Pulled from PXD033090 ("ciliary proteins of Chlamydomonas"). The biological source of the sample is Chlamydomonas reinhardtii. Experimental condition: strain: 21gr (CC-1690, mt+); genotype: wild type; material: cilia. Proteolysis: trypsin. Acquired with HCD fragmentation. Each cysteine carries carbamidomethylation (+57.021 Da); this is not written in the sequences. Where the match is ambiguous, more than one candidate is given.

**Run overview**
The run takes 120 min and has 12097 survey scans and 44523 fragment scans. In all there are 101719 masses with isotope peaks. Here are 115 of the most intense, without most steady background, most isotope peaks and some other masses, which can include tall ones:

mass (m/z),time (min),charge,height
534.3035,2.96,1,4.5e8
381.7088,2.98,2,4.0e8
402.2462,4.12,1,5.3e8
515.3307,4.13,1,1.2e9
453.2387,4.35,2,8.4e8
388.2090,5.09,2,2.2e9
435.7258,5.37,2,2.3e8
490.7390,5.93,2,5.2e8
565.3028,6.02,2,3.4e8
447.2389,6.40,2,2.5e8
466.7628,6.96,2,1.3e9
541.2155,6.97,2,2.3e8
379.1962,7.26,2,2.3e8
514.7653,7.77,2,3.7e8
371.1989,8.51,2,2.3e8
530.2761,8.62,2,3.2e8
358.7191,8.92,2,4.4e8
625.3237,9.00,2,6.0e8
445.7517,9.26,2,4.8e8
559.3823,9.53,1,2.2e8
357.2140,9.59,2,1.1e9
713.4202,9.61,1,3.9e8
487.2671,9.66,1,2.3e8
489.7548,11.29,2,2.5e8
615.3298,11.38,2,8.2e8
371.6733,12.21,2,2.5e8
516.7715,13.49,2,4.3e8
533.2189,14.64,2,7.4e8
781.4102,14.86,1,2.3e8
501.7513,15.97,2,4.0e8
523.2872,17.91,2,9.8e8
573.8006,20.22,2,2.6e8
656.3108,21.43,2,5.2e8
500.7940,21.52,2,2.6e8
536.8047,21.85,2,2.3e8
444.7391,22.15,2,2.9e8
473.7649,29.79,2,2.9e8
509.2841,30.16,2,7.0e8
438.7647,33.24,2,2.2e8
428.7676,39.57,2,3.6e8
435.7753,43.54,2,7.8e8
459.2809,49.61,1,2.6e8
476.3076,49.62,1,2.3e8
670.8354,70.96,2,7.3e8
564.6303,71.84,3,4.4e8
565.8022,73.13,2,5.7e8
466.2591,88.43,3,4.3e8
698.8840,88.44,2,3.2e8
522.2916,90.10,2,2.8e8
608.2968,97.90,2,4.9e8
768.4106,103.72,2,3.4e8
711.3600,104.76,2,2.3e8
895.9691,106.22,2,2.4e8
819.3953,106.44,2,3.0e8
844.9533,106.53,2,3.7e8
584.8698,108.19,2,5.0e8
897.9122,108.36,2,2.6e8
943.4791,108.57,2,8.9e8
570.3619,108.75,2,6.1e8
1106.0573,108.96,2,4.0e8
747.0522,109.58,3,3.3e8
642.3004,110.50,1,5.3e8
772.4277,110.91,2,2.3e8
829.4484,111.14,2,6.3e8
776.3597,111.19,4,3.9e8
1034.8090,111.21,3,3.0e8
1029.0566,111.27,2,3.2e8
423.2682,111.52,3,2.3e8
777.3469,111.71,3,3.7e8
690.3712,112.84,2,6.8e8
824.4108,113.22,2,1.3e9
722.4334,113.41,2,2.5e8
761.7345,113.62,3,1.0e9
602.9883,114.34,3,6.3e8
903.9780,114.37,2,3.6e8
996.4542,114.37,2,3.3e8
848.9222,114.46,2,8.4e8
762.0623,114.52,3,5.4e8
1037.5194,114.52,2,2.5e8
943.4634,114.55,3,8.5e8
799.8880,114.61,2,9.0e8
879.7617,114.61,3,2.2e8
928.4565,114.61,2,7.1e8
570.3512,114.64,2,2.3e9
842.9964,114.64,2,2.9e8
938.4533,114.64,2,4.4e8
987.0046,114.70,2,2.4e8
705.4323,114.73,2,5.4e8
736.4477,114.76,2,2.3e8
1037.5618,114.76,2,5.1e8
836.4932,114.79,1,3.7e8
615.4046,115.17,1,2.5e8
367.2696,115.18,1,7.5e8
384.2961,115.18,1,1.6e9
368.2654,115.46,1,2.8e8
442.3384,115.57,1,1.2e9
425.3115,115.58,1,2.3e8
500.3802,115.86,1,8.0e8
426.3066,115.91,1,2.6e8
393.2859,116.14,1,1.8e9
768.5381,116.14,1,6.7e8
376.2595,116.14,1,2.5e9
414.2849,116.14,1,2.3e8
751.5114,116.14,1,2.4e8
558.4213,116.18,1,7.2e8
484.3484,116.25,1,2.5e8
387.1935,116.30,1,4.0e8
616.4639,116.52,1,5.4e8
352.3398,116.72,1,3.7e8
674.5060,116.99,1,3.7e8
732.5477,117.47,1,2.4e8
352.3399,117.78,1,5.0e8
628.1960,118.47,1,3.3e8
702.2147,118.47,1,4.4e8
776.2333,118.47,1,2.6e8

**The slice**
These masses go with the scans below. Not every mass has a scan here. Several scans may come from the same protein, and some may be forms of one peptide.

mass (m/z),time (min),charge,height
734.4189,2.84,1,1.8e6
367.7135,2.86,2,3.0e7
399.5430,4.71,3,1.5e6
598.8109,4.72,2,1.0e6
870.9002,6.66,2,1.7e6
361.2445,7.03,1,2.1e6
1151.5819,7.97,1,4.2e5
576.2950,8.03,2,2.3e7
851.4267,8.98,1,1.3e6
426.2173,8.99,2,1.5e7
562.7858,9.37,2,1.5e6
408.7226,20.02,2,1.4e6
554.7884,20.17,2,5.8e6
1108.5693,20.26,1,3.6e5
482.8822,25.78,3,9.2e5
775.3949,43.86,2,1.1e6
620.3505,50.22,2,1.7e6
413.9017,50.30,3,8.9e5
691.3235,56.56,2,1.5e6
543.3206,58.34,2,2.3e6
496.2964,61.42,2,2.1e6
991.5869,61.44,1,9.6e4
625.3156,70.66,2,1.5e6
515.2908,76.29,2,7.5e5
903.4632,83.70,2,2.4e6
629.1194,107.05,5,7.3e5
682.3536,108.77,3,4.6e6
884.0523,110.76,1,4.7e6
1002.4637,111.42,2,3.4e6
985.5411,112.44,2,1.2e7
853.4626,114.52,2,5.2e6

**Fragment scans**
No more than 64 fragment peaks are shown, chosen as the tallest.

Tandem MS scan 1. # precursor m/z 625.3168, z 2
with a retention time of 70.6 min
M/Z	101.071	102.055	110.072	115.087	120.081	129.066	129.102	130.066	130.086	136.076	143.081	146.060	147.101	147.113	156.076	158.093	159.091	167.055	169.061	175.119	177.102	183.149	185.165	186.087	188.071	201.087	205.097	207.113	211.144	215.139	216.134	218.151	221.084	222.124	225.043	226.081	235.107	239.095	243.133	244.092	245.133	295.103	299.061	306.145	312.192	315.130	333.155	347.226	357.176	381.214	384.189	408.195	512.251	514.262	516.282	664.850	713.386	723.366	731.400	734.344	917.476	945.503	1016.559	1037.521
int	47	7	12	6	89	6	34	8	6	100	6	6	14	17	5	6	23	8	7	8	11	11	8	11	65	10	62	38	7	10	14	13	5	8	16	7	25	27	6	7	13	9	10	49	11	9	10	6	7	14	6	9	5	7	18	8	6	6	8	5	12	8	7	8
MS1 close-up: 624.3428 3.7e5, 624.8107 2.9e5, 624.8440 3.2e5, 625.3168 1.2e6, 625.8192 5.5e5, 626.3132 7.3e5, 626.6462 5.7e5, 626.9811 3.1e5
Call: FGQGESKPITW
Certainty: almost certain
Alternatives: none
Ions assigned:
mz,ion
101.071,Imm-Q
102.055,Imm-E
120.081,Imm-F
159.091,Imm-W
177.102,a_2
205.097,b_2
306.145,y_2
312.192,internal PIT
315.130,internal QGE
333.155,b_3
514.262,b_10-H2O^2
516.282,y_4
731.400,y_6
734.344,b_7
917.476,y_8

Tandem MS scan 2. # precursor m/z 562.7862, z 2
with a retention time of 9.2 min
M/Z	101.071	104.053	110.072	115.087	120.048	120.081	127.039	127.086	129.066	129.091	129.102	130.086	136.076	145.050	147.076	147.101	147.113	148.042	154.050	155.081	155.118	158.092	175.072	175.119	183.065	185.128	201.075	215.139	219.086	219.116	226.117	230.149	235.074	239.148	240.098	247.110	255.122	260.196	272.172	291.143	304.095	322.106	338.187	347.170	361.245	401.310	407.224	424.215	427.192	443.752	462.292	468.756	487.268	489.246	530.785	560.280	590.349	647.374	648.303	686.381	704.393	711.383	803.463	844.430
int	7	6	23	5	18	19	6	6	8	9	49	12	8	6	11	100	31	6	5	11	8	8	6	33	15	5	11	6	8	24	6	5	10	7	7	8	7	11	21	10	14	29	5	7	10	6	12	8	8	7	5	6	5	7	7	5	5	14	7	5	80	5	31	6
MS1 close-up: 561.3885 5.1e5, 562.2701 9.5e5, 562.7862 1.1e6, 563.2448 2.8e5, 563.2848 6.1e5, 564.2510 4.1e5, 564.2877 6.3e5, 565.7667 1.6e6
Call: SSM(ox)VGGGATTLK
Certainty: almost certain
Alternatives: none
Ions assigned:
mz,ion
104.053,Imm-M
129.102,y_1-H2O
130.086,y_1-NH3
147.076,a_2
147.113,y_1
175.072,b_2
260.196,y_2
304.095,b_3-H2O
322.106,b_3
361.245,y_3
462.292,y_4
530.785,prec-CH4SO^2
590.349,y_6
647.374,y_7
686.381,y_8-H2O
704.393,y_8
803.463,y_9

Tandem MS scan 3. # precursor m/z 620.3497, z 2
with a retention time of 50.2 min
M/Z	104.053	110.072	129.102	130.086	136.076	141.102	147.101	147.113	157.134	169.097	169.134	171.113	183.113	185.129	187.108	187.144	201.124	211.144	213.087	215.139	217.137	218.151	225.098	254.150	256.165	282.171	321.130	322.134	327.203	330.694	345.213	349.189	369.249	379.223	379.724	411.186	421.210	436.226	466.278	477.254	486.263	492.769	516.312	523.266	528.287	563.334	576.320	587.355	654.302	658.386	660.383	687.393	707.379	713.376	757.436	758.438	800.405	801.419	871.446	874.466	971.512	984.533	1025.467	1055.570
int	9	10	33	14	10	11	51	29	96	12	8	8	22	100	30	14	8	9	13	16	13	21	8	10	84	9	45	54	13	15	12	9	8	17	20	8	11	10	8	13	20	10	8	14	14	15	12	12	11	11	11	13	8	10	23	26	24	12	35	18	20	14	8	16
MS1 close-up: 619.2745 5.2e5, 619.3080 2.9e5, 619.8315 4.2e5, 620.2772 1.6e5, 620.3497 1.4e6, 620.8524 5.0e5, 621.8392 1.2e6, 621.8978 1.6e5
Call: ALALASHNIMAK
Certainty: almost certain
Alternatives: none
Ions assigned:
mz,ion
104.053,Imm-M
110.072,Imm-H
129.102,y_1-H2O
130.086,y_1-NH3
147.113,y_1
157.134,a_2
185.129,b_2
201.124,y_2-NH3
218.151,y_2
225.098,internal SH
256.165,b_3
349.189,y_3
369.249,b_4
436.226,y_8^2
492.769,y_9^2
528.287,y_10^2
576.320,y_5
713.376,y_6
800.405,y_7
871.446,y_8
984.533,y_9
1055.570,y_10

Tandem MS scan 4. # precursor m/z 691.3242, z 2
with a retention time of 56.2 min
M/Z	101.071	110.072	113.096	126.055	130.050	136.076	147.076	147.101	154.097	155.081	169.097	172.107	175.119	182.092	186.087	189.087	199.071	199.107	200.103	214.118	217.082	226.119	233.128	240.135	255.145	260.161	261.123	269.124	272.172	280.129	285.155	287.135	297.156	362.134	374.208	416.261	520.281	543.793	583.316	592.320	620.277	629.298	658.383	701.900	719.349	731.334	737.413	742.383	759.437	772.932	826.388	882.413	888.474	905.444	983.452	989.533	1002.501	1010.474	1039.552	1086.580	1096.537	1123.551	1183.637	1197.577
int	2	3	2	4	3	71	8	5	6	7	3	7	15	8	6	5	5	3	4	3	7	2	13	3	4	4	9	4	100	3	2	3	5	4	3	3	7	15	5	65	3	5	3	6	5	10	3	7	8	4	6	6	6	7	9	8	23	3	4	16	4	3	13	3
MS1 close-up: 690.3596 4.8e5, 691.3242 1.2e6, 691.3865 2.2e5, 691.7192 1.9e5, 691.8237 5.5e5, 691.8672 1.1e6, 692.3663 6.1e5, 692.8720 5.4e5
Call: DTYPYLNQDPR
Certainty: almost certain
Alternatives: none
Ions assigned:
mz,ion
101.071,Imm-Q
136.076,Imm-Y
175.119,y_1
189.087,a_2
199.071,b_2-H2O
217.082,b_2
233.128,internal YP-CO
255.145,y_2-NH3
261.123,internal YP
272.172,y_2
362.134,b_3-H2O
374.208,internal PYL
629.298,y_5
731.334,internal PYLNQD
742.383,y_6
905.444,y_7
1002.501,y_8
Another precursor seems to contribute: QAPPTETEILQR (2+), giving b_2 200.103, b_3 297.156, y_3 416.261, y_5 658.383, y_6 759.437, y_7 888.474, y_9 1086.580, y_10 1183.637

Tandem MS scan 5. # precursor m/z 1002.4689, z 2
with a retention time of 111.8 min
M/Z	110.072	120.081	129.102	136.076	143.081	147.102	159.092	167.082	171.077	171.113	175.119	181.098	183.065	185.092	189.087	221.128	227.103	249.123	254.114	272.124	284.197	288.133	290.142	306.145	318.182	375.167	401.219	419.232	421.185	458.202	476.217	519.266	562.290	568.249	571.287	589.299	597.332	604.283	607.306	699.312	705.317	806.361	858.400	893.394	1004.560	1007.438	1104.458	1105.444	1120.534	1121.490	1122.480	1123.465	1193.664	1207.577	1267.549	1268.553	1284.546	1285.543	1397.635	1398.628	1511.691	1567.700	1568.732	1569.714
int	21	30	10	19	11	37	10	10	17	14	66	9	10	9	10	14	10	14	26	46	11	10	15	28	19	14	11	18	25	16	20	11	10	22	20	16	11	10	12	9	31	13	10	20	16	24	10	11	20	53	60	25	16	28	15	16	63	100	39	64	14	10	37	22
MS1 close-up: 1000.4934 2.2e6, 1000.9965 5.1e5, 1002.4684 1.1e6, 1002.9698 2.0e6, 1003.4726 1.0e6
Call: TSTFGLLYNNSTHFMDR
Certainty: almost certain
Alternatives: none
Ions assigned:
mz,ion
110.072,Imm-H
120.081,Imm-F
136.076,Imm-Y
171.077,b_2-H2O
171.113,internal GL
175.119,y_1
189.087,b_2
221.128,internal TF-CO
249.123,internal TF
272.124,b_3-H2O
284.197,internal GLL
288.133,internal TFG-H2O
290.142,y_2
306.145,internal TFG
318.182,internal FGL
419.232,internal TFGL
421.185,y_3
476.217,b_5-H2O
568.249,y_4
589.299,b_6-H2O
607.306,b_6
699.312,y_11^2
705.317,y_5
806.361,y_6
893.394,y_7
1007.438,y_8
1104.458,y_9-NH3
1121.490,y_9
1284.546,y_10
1397.635,y_11
1398.628,y_11 isotope

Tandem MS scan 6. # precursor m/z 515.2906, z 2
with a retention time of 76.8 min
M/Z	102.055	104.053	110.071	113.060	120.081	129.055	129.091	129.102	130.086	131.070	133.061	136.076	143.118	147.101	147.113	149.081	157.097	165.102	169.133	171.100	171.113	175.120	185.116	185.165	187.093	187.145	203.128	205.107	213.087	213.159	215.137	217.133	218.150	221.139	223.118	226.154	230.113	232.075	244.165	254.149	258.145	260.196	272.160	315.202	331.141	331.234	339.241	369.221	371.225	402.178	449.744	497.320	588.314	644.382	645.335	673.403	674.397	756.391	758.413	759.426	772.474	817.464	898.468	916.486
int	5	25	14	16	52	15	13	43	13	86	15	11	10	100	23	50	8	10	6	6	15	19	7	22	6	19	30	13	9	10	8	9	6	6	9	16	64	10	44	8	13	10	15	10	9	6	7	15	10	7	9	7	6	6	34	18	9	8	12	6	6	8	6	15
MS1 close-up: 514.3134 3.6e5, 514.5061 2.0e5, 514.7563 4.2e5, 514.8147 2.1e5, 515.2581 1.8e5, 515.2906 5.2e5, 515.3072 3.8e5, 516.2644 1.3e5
Call: LGTLGSWAPK
Certainty: almost certain
Alternatives: none
Ions assigned:
mz,ion
129.102,y_1-H2O
130.086,y_1-NH3
143.118,a_2
147.113,y_1
171.113,b_2
226.154,y_2-H2O
244.165,y_2
254.149,b_3-H2O
272.160,b_3
315.202,y_3
449.744,y_9-H2O^2
588.314,y_5
645.335,y_6
758.413,y_7
916.486,y_9

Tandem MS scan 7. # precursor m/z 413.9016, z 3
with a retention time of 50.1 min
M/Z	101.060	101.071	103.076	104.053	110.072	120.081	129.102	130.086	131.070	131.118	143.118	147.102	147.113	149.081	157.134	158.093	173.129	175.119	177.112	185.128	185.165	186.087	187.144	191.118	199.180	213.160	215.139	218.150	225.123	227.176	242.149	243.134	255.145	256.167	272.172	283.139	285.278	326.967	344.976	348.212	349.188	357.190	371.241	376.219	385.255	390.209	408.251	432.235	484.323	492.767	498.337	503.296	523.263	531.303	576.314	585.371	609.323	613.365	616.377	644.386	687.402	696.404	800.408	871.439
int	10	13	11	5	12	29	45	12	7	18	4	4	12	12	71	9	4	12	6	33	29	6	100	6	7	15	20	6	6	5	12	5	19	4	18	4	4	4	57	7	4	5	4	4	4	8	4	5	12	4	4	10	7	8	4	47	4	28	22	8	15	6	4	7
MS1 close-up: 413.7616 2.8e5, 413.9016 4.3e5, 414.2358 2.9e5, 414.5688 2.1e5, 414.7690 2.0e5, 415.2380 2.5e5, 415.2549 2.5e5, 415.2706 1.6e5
The same neutral mass as scan 3, at another charge and at about the same time. The peaks in common include scan 3's b_3, y_1, y_2, y_3, y_5, y_7, y_8 and y_9^2.
Call: ALALASHNIMAK
Certainty: almost certain
Alternatives: none
Ions assigned:
mz,ion
104.053,Imm-M
110.072,Imm-H
129.102,y_1-H2O
130.086,y_1-NH3
147.113,y_1
157.134,a_2
185.128,b_2
218.150,y_2
256.167,b_3
349.188,y_3
357.190,y_6^2
492.767,y_9^2
576.314,y_5
800.408,y_7
871.439,y_8

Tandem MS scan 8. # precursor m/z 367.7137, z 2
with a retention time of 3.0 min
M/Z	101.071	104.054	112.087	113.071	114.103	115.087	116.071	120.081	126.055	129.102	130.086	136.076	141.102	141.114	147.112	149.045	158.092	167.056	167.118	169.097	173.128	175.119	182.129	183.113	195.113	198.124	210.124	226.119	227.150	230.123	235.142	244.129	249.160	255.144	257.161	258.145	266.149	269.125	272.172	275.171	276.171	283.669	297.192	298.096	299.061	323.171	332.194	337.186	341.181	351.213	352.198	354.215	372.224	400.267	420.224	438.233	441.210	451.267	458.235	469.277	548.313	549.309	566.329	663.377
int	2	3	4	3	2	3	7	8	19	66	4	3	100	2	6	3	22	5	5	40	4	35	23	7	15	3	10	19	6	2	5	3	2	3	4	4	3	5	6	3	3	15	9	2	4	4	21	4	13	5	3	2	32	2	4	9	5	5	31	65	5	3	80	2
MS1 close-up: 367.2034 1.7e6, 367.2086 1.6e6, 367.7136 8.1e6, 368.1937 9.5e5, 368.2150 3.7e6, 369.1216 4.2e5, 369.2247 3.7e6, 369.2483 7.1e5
Call: APPPPQK
Certainty: almost certain
Alternatives: none
Ions assigned:
mz,ion
101.071,Imm-Q
129.102,y_1-H2O
130.086,y_1-NH3
141.102,a_2
147.112,y_1
167.118,internal PP-CO
169.097,b_2
195.113,internal PP
198.124,internal PQ-CO
226.119,internal PQ
235.142,y_4^2
257.161,y_2-H2O
258.145,y_2-NH3
266.149,b_3
275.171,y_2
283.669,y_5^2
323.171,internal PPQ
332.194,y_6^2
354.215,y_3-H2O
372.224,y_3
420.224,internal PPPQ
451.267,y_4-H2O
469.277,y_4
566.329,y_5
663.377,y_6

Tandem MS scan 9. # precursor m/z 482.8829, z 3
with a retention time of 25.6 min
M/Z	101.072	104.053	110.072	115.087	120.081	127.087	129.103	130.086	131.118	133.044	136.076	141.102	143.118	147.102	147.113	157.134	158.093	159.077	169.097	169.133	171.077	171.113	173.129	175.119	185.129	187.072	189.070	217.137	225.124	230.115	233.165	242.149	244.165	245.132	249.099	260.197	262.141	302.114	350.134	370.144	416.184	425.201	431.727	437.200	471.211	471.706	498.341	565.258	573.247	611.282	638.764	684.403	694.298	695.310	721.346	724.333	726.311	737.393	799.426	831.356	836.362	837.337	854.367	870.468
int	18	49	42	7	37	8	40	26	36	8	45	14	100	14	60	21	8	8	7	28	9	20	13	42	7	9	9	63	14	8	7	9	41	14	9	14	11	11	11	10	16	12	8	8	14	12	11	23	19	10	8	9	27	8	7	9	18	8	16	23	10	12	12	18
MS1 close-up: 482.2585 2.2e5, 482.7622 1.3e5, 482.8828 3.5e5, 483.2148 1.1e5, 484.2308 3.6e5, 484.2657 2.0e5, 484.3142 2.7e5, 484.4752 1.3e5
Call: GLMGEQHEQMMR
Certainty: almost certain
Alternatives: none
Ions assigned:
mz,ion
101.072,Imm-Q
104.053,Imm-M
110.072,Imm-H
143.118,a_2
158.093,y_1-NH3
171.113,b_2
175.119,y_1
416.184,y_6^2
437.200,y_3
471.211,y_7-H2O^2
471.706,y_7-NH3^2
565.258,y_4
573.247,y_9^2
638.764,y_10^2
694.298,y_5
695.310,y_11^2
831.356,y_6

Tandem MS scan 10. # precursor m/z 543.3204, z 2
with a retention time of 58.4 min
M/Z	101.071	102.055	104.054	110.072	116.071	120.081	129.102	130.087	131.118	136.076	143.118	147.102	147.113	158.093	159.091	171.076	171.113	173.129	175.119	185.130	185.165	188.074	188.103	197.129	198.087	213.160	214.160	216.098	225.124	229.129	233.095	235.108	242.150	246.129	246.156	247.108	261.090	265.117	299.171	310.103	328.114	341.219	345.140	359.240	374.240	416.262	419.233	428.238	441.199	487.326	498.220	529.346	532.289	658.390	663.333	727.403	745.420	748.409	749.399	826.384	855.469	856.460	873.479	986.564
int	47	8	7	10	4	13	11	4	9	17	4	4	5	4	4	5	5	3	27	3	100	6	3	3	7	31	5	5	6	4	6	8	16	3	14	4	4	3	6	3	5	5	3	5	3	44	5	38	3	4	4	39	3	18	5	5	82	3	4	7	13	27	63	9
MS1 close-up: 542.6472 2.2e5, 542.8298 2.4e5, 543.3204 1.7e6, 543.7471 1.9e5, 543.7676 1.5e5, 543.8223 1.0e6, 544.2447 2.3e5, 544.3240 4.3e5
Call: VLQSELGLAR
Certainty: almost certain
Alternatives: none
Ions assigned:
mz,ion
101.071,Imm-Q
102.055,Imm-E
143.118,internal LG-CO
158.093,y_1-NH3
171.113,internal LG
175.119,y_1
185.130,internal LA
185.165,a_2
188.103,internal QS-CO
198.087,internal QS-H2O
213.160,b_2
216.098,internal QS
229.129,y_2-NH3
242.150,internal LQ
246.156,y_2
341.219,b_3
345.140,internal QSE
359.240,y_3
416.262,y_4
428.238,y_8-H2O^2
529.346,y_5
658.390,y_6
727.403,b_7
745.420,y_7
855.469,y_8-H2O
856.460,y_8-NH3
873.479,y_8
986.564,y_9

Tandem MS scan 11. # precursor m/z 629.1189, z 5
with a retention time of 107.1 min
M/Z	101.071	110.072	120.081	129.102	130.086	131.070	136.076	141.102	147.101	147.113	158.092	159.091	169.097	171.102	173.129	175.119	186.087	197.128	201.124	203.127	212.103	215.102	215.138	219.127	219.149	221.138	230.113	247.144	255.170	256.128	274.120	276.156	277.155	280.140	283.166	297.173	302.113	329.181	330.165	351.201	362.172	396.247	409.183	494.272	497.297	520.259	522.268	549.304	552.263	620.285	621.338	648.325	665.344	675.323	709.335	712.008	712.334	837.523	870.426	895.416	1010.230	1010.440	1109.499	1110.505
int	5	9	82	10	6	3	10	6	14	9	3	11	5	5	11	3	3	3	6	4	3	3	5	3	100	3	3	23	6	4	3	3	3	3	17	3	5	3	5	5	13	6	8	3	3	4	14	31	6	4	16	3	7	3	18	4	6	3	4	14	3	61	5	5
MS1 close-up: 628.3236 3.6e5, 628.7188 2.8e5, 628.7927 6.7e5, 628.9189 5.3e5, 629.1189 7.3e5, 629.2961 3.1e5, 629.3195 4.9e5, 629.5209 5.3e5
Call: AAHELVPASIQTYNHLIHACHQAGMLEK as its M+2 isotope
Certainty: about even
Alternatives: none
Ions assigned:
mz,ion
101.071,Imm-Q
110.072,Imm-H
129.102,y_1-H2O
130.086,y_1-NH3
136.076,Imm-Y
147.113,y_1
276.156,y_2
280.140,b_3
409.183,b_4
494.272,a_5
522.268,b_5
621.338,b_6

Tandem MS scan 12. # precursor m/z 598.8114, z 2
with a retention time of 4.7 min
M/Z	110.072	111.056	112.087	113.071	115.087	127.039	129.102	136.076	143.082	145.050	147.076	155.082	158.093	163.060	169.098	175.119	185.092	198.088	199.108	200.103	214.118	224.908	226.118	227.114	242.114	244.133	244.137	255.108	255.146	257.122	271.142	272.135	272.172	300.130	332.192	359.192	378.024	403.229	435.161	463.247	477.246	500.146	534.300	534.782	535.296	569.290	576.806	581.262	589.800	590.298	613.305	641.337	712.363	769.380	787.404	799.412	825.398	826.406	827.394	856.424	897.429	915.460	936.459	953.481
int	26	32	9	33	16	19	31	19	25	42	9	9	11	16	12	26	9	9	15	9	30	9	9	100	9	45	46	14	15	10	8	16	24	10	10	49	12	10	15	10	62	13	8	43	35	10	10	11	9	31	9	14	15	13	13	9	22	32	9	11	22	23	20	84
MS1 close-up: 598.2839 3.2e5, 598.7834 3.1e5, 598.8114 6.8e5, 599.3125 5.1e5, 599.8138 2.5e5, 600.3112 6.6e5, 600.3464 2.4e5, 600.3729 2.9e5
Call: SRPGSAGPSRPQ
Certainty: almost certain
Alternatives: none
Ions assigned:
mz,ion
112.087,Imm-R-NH3
147.076,y_1
226.118,y_2-H2O
227.114,b_2-NH3
242.114,internal PGS
244.133,y_2
244.137,b_2
477.246,b_10^2
589.800,prec-H2O^2
590.298,prec-NH3^2
613.305,b_7
641.337,y_6
712.363,y_7
799.412,y_8
856.424,y_9
936.459,b_10-NH3
953.481,b_10

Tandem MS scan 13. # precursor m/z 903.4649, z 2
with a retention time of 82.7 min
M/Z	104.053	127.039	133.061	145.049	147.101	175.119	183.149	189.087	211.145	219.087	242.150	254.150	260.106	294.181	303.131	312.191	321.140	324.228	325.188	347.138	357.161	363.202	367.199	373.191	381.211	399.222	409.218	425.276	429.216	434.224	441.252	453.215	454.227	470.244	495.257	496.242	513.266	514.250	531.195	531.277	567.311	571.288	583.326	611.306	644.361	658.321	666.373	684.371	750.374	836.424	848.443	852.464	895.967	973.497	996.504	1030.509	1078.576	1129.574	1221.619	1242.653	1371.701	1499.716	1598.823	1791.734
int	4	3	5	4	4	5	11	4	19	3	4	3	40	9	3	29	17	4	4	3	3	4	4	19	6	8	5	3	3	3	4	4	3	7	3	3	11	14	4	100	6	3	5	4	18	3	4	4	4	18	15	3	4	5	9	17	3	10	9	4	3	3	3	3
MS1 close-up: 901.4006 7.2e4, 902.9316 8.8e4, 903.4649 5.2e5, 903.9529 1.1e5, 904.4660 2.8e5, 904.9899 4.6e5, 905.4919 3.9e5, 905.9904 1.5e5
Call: IAGGGNGGPGAGSASTALSFR as its M+1 isotope
Certainty: about even
Alternatives: none
Ions assigned:
mz,ion
175.119,y_1
242.150,b_3
409.218,y_3
453.215,b_6-NH3
470.244,b_6
611.306,y_13^2
852.464,y_8
996.504,y_10
1221.619,y_13

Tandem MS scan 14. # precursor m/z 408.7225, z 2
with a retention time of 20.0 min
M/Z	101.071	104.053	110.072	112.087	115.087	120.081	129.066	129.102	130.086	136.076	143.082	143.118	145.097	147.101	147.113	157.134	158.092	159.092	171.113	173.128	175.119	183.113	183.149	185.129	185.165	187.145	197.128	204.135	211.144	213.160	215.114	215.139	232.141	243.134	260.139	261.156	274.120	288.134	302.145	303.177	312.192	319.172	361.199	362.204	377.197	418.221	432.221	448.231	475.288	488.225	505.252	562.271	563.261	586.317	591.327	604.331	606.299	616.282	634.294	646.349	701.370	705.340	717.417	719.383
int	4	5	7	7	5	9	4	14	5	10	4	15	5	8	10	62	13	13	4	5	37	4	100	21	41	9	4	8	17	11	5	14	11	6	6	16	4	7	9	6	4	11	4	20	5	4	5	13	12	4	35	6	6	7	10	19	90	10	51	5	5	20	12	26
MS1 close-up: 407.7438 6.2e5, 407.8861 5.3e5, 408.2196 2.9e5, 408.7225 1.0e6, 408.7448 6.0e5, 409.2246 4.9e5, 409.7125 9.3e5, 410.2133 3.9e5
Call: PITWSGR
Certainty: almost certain
Alternatives: none
Ions assigned:
mz,ion
112.087,Imm-R-NH3
158.092,y_1-NH3
159.092,Imm-W
175.119,y_1
183.149,a_2
187.145,internal IT-CO
197.128,internal IT-H2O
211.144,b_2
215.114,y_2-NH3
215.139,internal IT
232.141,y_2
260.139,internal TW-CO
274.120,internal WS
288.134,internal TW
302.145,y_3-NH3
312.192,b_3
319.172,y_3
488.225,y_4-NH3
505.252,y_4
606.299,y_5
701.370,y_6-H2O
719.383,y_6

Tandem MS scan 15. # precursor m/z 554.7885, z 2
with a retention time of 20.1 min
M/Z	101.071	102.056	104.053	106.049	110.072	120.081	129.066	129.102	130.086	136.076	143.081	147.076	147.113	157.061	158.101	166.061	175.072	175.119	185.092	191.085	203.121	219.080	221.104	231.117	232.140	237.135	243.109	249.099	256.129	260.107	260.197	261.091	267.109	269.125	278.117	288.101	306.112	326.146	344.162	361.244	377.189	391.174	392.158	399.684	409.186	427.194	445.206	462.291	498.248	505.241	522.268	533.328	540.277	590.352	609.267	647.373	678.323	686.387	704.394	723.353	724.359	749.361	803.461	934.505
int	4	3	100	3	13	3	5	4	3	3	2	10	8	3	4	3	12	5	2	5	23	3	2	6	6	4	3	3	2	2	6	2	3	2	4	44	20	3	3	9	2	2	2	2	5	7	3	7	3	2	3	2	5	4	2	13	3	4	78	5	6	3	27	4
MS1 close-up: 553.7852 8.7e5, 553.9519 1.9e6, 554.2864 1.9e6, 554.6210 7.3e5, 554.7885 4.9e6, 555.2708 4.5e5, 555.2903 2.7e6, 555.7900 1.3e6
Relative to scan 2, this peptide measures about 16.00 Da lighter. Recurring here: that scan's y_1, y_2, y_3, y_4, y_6, y_7, y_8 and y_9. Moved by the same mass: that scan's b_3 to 306.112.
Call: SSMVGGGATTLK
Certainty: almost certain
Alternatives: none
Ions assigned:
mz,ion
101.071,internal GA-CO
104.053,Imm-M
129.066,internal GA
129.102,y_1-H2O
130.086,y_1-NH3
147.076,a_2
147.113,y_1
157.061,b_2-H2O
175.072,b_2
191.085,internal SM-CO
203.121,internal MV-CO
219.080,internal SM
231.117,internal MV
243.109,internal GGGA
260.197,y_2
278.117,a_3
288.101,b_3-H2O
306.112,b_3
361.244,y_3
462.291,y_4
533.328,y_5
590.352,y_6
647.373,y_7
686.387,y_8-H2O
704.394,y_8
803.461,y_9
934.505,y_10

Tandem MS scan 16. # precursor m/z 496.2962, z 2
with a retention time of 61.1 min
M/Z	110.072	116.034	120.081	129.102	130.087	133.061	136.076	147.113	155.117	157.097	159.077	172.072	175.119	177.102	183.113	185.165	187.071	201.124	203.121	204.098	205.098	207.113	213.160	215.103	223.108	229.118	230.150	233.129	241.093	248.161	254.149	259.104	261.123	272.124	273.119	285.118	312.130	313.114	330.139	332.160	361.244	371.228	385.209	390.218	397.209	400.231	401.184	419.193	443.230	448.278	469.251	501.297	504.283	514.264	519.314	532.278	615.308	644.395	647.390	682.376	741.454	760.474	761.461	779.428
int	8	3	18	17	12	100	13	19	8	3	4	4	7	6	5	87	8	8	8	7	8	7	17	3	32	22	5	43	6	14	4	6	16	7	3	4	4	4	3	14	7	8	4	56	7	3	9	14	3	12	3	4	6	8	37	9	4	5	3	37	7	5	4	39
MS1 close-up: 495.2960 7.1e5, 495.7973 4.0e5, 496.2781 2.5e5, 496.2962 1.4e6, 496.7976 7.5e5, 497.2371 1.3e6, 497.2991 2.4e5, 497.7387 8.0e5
Call: LVPYASLTK
Certainty: almost certain
Alternatives: none
Ions assigned:
mz,ion
129.102,y_1-H2O
130.087,y_1-NH3
136.076,Imm-Y
147.113,y_1
159.077,internal AS
183.113,internal SL-H2O
185.165,a_2
201.124,internal SL
213.160,b_2
230.150,y_2-H2O
233.129,internal PY-CO
248.161,y_2
261.123,internal PY
332.160,internal PYA
361.244,y_3
390.218,y_7^2
419.193,internal PYAS
448.278,y_4
519.314,y_5
532.278,internal PYASL
682.376,y_6
779.428,y_7

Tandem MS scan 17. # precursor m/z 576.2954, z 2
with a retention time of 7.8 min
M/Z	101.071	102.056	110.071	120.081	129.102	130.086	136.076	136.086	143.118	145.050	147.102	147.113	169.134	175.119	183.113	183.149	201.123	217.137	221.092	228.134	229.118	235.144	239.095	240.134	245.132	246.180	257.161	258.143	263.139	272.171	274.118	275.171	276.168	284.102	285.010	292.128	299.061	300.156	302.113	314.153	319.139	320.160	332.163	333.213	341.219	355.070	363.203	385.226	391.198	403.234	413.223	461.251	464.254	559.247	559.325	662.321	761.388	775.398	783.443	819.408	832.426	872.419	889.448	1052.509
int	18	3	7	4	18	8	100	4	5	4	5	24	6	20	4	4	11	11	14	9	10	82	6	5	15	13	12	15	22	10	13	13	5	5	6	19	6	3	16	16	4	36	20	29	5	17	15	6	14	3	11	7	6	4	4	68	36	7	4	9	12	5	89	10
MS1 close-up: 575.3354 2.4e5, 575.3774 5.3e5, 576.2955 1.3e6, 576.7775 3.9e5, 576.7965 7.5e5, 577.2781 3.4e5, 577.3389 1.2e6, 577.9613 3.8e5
Call: VYGAVSGNQTR
Certainty: almost certain
Alternatives: none
Ions assigned:
mz,ion
101.071,Imm-Q
136.076,Imm-Y
175.119,y_1
221.092,internal YG
228.134,internal GAV
235.144,a_2
240.134,internal AVS-H2O
258.143,internal AVS
263.139,b_2
276.168,y_2
292.128,internal YGA
320.160,b_3
363.203,a_4
391.198,b_4
662.321,y_6
761.388,y_7
832.426,y_8
872.419,y_9-NH3
889.448,y_9
1052.509,y_10

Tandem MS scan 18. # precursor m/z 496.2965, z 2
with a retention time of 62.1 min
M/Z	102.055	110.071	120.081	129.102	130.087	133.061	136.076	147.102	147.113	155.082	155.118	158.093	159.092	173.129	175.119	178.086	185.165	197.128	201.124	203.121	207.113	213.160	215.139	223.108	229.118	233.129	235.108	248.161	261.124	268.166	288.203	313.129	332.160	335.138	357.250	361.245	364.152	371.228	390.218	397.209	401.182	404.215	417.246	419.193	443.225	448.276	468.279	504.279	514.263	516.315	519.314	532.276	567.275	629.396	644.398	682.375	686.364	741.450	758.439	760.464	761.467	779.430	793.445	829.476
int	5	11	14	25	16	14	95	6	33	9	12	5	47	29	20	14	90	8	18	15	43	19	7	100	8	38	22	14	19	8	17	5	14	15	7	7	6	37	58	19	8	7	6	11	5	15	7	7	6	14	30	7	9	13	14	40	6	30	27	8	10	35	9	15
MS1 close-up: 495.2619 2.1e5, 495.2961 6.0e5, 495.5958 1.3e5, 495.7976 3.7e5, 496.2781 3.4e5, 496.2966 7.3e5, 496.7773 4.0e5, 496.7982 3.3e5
Same precursor as scan 16. Recurring here: that scan's y_1, y_2, y_3, y_4, y_5, y_6, y_7 and y_7^2.
Call: LVPYASLTK
Certainty: almost certain
Alternatives: none
Ions assigned:
mz,ion
129.102,y_1-H2O
130.087,y_1-NH3
136.076,Imm-Y
147.113,y_1
185.165,a_2
213.160,b_2
248.161,y_2
332.160,internal PYA
361.245,y_3
390.218,y_7^2
419.193,internal PYAS
448.276,y_4
519.314,y_5
532.276,internal PYASL
682.375,y_6
779.430,y_7
Another precursor seems to contribute: YAEIVEIR (2+), giving y_1 175.119, b_2 235.108, y_2 288.203, b_3 364.152, y_3 417.246, y_4 516.315, y_5 629.396, y_6 758.439, y_7 829.476

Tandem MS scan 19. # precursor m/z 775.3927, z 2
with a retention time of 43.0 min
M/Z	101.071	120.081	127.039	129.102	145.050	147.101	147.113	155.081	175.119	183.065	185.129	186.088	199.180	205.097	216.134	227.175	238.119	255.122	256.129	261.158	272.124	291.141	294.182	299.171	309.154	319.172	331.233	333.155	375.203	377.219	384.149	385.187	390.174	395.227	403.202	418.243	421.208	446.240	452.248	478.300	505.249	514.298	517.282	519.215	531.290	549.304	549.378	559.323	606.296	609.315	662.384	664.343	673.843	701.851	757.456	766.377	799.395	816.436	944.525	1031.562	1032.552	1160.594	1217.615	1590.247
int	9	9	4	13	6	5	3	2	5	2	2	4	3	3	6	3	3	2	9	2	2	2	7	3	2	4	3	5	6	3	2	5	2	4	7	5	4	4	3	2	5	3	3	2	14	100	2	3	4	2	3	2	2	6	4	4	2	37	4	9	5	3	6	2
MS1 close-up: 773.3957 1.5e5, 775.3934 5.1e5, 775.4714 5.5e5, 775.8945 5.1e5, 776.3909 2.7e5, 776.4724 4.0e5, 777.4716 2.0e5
Relative to scan 1, this peptide measures about 300.15 Da heavier. The peaks in common include that scan's b_2 and b_3. Moved by the same mass: scan 1's y_2 to 606.296 (y_5 here), y_4 to 816.436 (y_7 here), y_6 to 1031.562 (y_9 here), y_8 to 1217.615 (y_11 here).
Call: FGQGESKPITWSGR
Certainty: almost certain
Alternatives: none
Ions assigned:
mz,ion
101.071,Imm-Q
120.081,Imm-F
175.119,y_1
205.097,b_2
319.172,y_3
333.155,b_3
390.174,b_4
505.249,y_4
519.215,b_5
606.296,y_5
609.315,y_11^2
664.343,y_12-H2O^2
701.851,y_13^2
766.377,prec-H2O^2
799.395,y_7-NH3
816.436,y_7
944.525,y_8
1031.562,y_9
1160.594,y_10
1217.615,y_11

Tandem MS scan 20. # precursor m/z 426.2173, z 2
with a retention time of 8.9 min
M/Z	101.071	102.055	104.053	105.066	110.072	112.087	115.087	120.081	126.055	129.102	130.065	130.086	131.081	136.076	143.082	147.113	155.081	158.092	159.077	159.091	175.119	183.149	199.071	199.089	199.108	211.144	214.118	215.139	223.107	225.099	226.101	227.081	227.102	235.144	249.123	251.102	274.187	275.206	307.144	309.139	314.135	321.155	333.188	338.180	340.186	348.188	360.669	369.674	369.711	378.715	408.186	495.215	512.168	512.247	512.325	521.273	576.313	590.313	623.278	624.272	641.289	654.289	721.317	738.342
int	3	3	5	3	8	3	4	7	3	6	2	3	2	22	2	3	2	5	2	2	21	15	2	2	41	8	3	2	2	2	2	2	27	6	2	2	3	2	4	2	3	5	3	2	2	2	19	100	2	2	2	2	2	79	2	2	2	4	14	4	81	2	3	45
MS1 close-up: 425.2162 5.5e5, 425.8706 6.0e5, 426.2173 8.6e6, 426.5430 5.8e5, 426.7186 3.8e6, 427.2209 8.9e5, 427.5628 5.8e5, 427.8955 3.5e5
Call: LPESSYR
Certainty: almost certain
Alternatives: none
Ions assigned:
mz,ion
102.055,Imm-E
112.087,Imm-R-NH3
136.076,Imm-Y
158.092,y_1-NH3
175.119,y_1
183.149,a_2
199.108,internal PE-CO
211.144,b_2
223.107,internal SY-CO
227.102,internal PE
251.102,internal SY
314.135,internal PES
321.155,y_2-NH3
338.180,y_2
340.186,b_3
360.669,y_6-H2O^2
369.674,y_6^2
408.186,y_3-NH3
495.215,y_4-NH3
512.247,y_4
623.278,y_5-H2O
641.289,y_5
721.317,y_6-NH3
738.342,y_6

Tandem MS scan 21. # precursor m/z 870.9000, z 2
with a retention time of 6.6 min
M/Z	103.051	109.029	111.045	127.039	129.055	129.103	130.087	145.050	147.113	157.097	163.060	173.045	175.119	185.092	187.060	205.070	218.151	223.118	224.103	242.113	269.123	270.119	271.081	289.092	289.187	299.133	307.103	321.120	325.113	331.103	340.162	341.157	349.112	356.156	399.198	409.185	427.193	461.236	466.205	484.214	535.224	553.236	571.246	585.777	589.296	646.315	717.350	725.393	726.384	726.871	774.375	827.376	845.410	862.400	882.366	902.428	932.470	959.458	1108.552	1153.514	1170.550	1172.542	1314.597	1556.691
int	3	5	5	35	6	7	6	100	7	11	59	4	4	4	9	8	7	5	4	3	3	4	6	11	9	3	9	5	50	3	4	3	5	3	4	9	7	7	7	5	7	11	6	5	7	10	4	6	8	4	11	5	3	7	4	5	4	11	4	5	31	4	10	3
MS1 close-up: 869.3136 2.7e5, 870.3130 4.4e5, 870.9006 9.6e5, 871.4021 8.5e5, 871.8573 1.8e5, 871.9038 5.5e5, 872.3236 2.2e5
Call: SPGGGAGSPNGGAGAGGAGDAAK
Certainty: almost certain
Alternatives: none
Ions assigned:
mz,ion
129.103,y_1-H2O
130.087,y_1-NH3
147.113,y_1
157.097,a_2
185.092,b_2
218.151,y_2
224.103,b_3-H2O
242.113,b_3
269.123,internal PNG
289.187,y_3
299.133,b_4
340.162,internal PGGGA
356.156,b_5
399.198,a_6
409.185,b_6-H2O
427.193,b_6
461.236,y_5
466.205,b_7-H2O
484.214,b_7
553.236,b_8-H2O
571.246,b_8
585.777,y_15^2
589.296,y_7
646.315,y_8
717.350,y_9
774.375,y_10
827.376,y_22^2
845.410,y_11
902.428,y_12
959.458,y_13
1153.514,y_15-NH3
1170.550,y_15
1314.597,y_17
1556.691,y_21

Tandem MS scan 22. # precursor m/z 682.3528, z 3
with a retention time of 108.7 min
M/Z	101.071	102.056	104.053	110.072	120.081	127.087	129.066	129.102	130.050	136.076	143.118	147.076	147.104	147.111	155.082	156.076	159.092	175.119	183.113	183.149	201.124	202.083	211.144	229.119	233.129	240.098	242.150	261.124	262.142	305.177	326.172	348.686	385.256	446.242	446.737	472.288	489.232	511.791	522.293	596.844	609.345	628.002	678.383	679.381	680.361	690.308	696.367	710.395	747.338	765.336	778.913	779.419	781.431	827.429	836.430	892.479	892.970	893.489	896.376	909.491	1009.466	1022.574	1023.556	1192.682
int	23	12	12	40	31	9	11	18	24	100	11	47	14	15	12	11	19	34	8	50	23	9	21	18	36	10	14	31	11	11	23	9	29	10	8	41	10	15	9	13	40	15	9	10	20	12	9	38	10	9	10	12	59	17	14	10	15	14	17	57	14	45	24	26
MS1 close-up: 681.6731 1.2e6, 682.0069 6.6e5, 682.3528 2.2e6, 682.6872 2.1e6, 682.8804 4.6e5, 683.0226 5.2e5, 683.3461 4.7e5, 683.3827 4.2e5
Call: YPLDSNYGIIQATHSPLR
Certainty: almost certain
Alternatives: none
Ions assigned:
mz,ion
101.071,Imm-Q
110.072,Imm-H
136.076,Imm-Y
175.119,y_1
183.149,internal PL-CO
201.124,internal LD-CO
202.083,internal SN
211.144,internal PL
229.119,internal LD
233.129,a_2
242.150,internal IQ
261.124,b_2
305.177,y_5^2
326.172,internal PLD
385.256,y_3
446.242,y_8-H2O^2
446.737,y_8-NH3^2
472.288,y_4
489.232,b_4
511.791,y_9^2
596.844,y_11^2
609.345,y_5
628.002,y_17^3
678.383,y_12^2
690.308,b_6
710.395,y_6
778.913,y_14^2
779.419,y_14^2 isotope
781.431,y_7
827.429,y_15-H2O^2
836.430,y_15^2
892.970,y_16^2
909.491,y_8
1022.574,y_9
1192.682,y_11

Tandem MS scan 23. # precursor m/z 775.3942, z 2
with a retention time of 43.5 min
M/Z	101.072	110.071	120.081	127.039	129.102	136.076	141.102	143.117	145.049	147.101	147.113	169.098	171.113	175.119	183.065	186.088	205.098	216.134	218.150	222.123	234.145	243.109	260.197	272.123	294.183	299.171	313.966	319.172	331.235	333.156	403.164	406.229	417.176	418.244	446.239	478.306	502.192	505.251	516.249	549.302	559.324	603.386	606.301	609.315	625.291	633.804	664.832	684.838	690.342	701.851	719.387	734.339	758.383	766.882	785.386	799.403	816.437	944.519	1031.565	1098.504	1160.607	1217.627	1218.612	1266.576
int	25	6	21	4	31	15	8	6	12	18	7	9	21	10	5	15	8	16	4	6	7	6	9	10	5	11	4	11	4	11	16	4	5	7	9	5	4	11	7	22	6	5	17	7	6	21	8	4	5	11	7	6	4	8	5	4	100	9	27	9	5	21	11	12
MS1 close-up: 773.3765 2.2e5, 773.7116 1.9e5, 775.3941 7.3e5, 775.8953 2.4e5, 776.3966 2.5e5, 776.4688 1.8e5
The same precursor as scan 19. Recurring here: scan 19's y_4, y_5, y_7, y_9, y_10, y_11, y_11^2 and y_13^2.
Call: FGQGESKPITWSGR
Certainty: almost certain
Alternatives: none
Ions assigned:
mz,ion
101.072,Imm-Q
120.081,Imm-F
175.119,y_1
186.088,internal GQ
205.098,b_2
216.134,internal SK
243.109,internal GQG
319.172,y_3
333.156,b_3
502.192,b_5-NH3
505.251,y_4
606.301,y_5
609.315,y_11^2
664.832,y_12-NH3^2
701.851,y_13^2
719.387,y_6
734.339,b_7
766.882,prec-NH3^2
799.403,y_7-NH3
816.437,y_7
1031.565,y_9
1160.607,y_10
1217.627,y_11

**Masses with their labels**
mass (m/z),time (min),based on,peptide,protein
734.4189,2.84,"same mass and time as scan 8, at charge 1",APPPPQK,ODA14
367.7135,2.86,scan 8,APPPPQK,ODA14
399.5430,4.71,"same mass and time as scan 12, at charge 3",SRPGSAGPSRPQ,Uncharacterized protein (A0A2K3DGY1)
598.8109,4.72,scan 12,SRPGSAGPSRPQ,Uncharacterized protein (A0A2K3DGY1)
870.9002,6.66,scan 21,SPGGGAGSPNGGAGAGGAGDAAK,Uncharacterized protein (A0A2K3DGY1)
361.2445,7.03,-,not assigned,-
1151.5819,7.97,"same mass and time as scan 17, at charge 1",VYGAVSGNQTR,Uncharacterized protein (A8J199)
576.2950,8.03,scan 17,VYGAVSGNQTR,Uncharacterized protein (A8J199)
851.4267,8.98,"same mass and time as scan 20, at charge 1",LPESSYR,Uncharacterized protein (A8J199)
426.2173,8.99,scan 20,LPESSYR,Uncharacterized protein (A8J199)
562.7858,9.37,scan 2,SSM(ox)VGGGATTLK,Uncharacterized protein (A8J199)
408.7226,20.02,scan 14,PITWSGR,Uncharacterized protein (A8J199)
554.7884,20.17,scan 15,SSMVGGGATTLK,Uncharacterized protein (A8J199)
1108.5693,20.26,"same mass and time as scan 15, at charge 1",SSMVGGGATTLK,Uncharacterized protein (A8J199)
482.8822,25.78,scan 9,GLMGEQHEQMMR,Pentacotripeptide-repeat region of PRORP domain-containing protein (A0A2K3E8H3)
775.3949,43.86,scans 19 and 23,FGQGESKPITWSGR,Uncharacterized protein (A8J199)
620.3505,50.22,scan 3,ALALASHNIMAK,Uncharacterized protein (A0A2K3DGY1)
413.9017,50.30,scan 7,ALALASHNIMAK,Uncharacterized protein (A0A2K3DGY1)
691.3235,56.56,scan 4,DTYPYLNQDPR,Uncharacterized protein (A0A2K3DGY1)
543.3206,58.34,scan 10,VLQSELGLAR,Uncharacterized protein (A0A2K3DGY1)
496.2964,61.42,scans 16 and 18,LVPYASLTK,Uncharacterized protein (A8J199)
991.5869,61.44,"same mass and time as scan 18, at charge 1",LVPYASLTK,Uncharacterized protein (A8J199)
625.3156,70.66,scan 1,FGQGESKPITW,Uncharacterized protein (A8J199)
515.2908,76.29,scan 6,LGTLGSWAPK,Pentacotripeptide-repeat region of PRORP domain-containing protein (A0A2K3E8H3)
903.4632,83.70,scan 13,IAGGGNGGPGAGSASTALSFR as its M+1 isotope (uncertain),"Pentacotripeptide-repeat region of PRORP domain-containing protein (A0A2K3E8H3), if the peptide is right"
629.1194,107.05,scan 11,AAHELVPASIQTYNHLIHACHQAGMLEK as its M+2 isotope (uncertain),"Pentacotripeptide-repeat region of PRORP domain-containing protein (A0A2K3E8H3), if the peptide is right"
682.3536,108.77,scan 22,YPLDSNYGIIQATHSPLR,Uncharacterized protein (A0A2K3DGY1)
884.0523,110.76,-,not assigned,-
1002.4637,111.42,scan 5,TSTFGLLYNNSTHFMDR,Uncharacterized protein (A8J199)
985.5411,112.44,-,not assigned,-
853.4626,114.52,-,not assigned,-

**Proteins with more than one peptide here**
- Scans 1, 2, 5, 14, 15, 16, 17, 18, 19, 20 and 23: 8 peptides of Uncharacterized protein (CHLRE_09g390949v5, A8J199). These scans cover residues 2-12, 40-56, 66-98 and 121-129 of its 171 residues.
- Scans 3, 4, 7, 10, 12, 21 and 22: 6 peptides of Uncharacterized protein (CHLRE_08g367250v5, A0A2K3DGY1). These scans cover residues 753-787, 906-917, 1011-1028, 1478-1488 and 1595-1604 of its 1631 residues.
- Scans 6 and 9: 2 peptides of Pentacotripeptide-repeat region of PRORP domain-containing protein (CHLRE_01g068012v5, A0A2K3E8H3). These scans cover residues 438-447 and 452-463 of its 861 residues. Scans 11 and 13 may belong here too.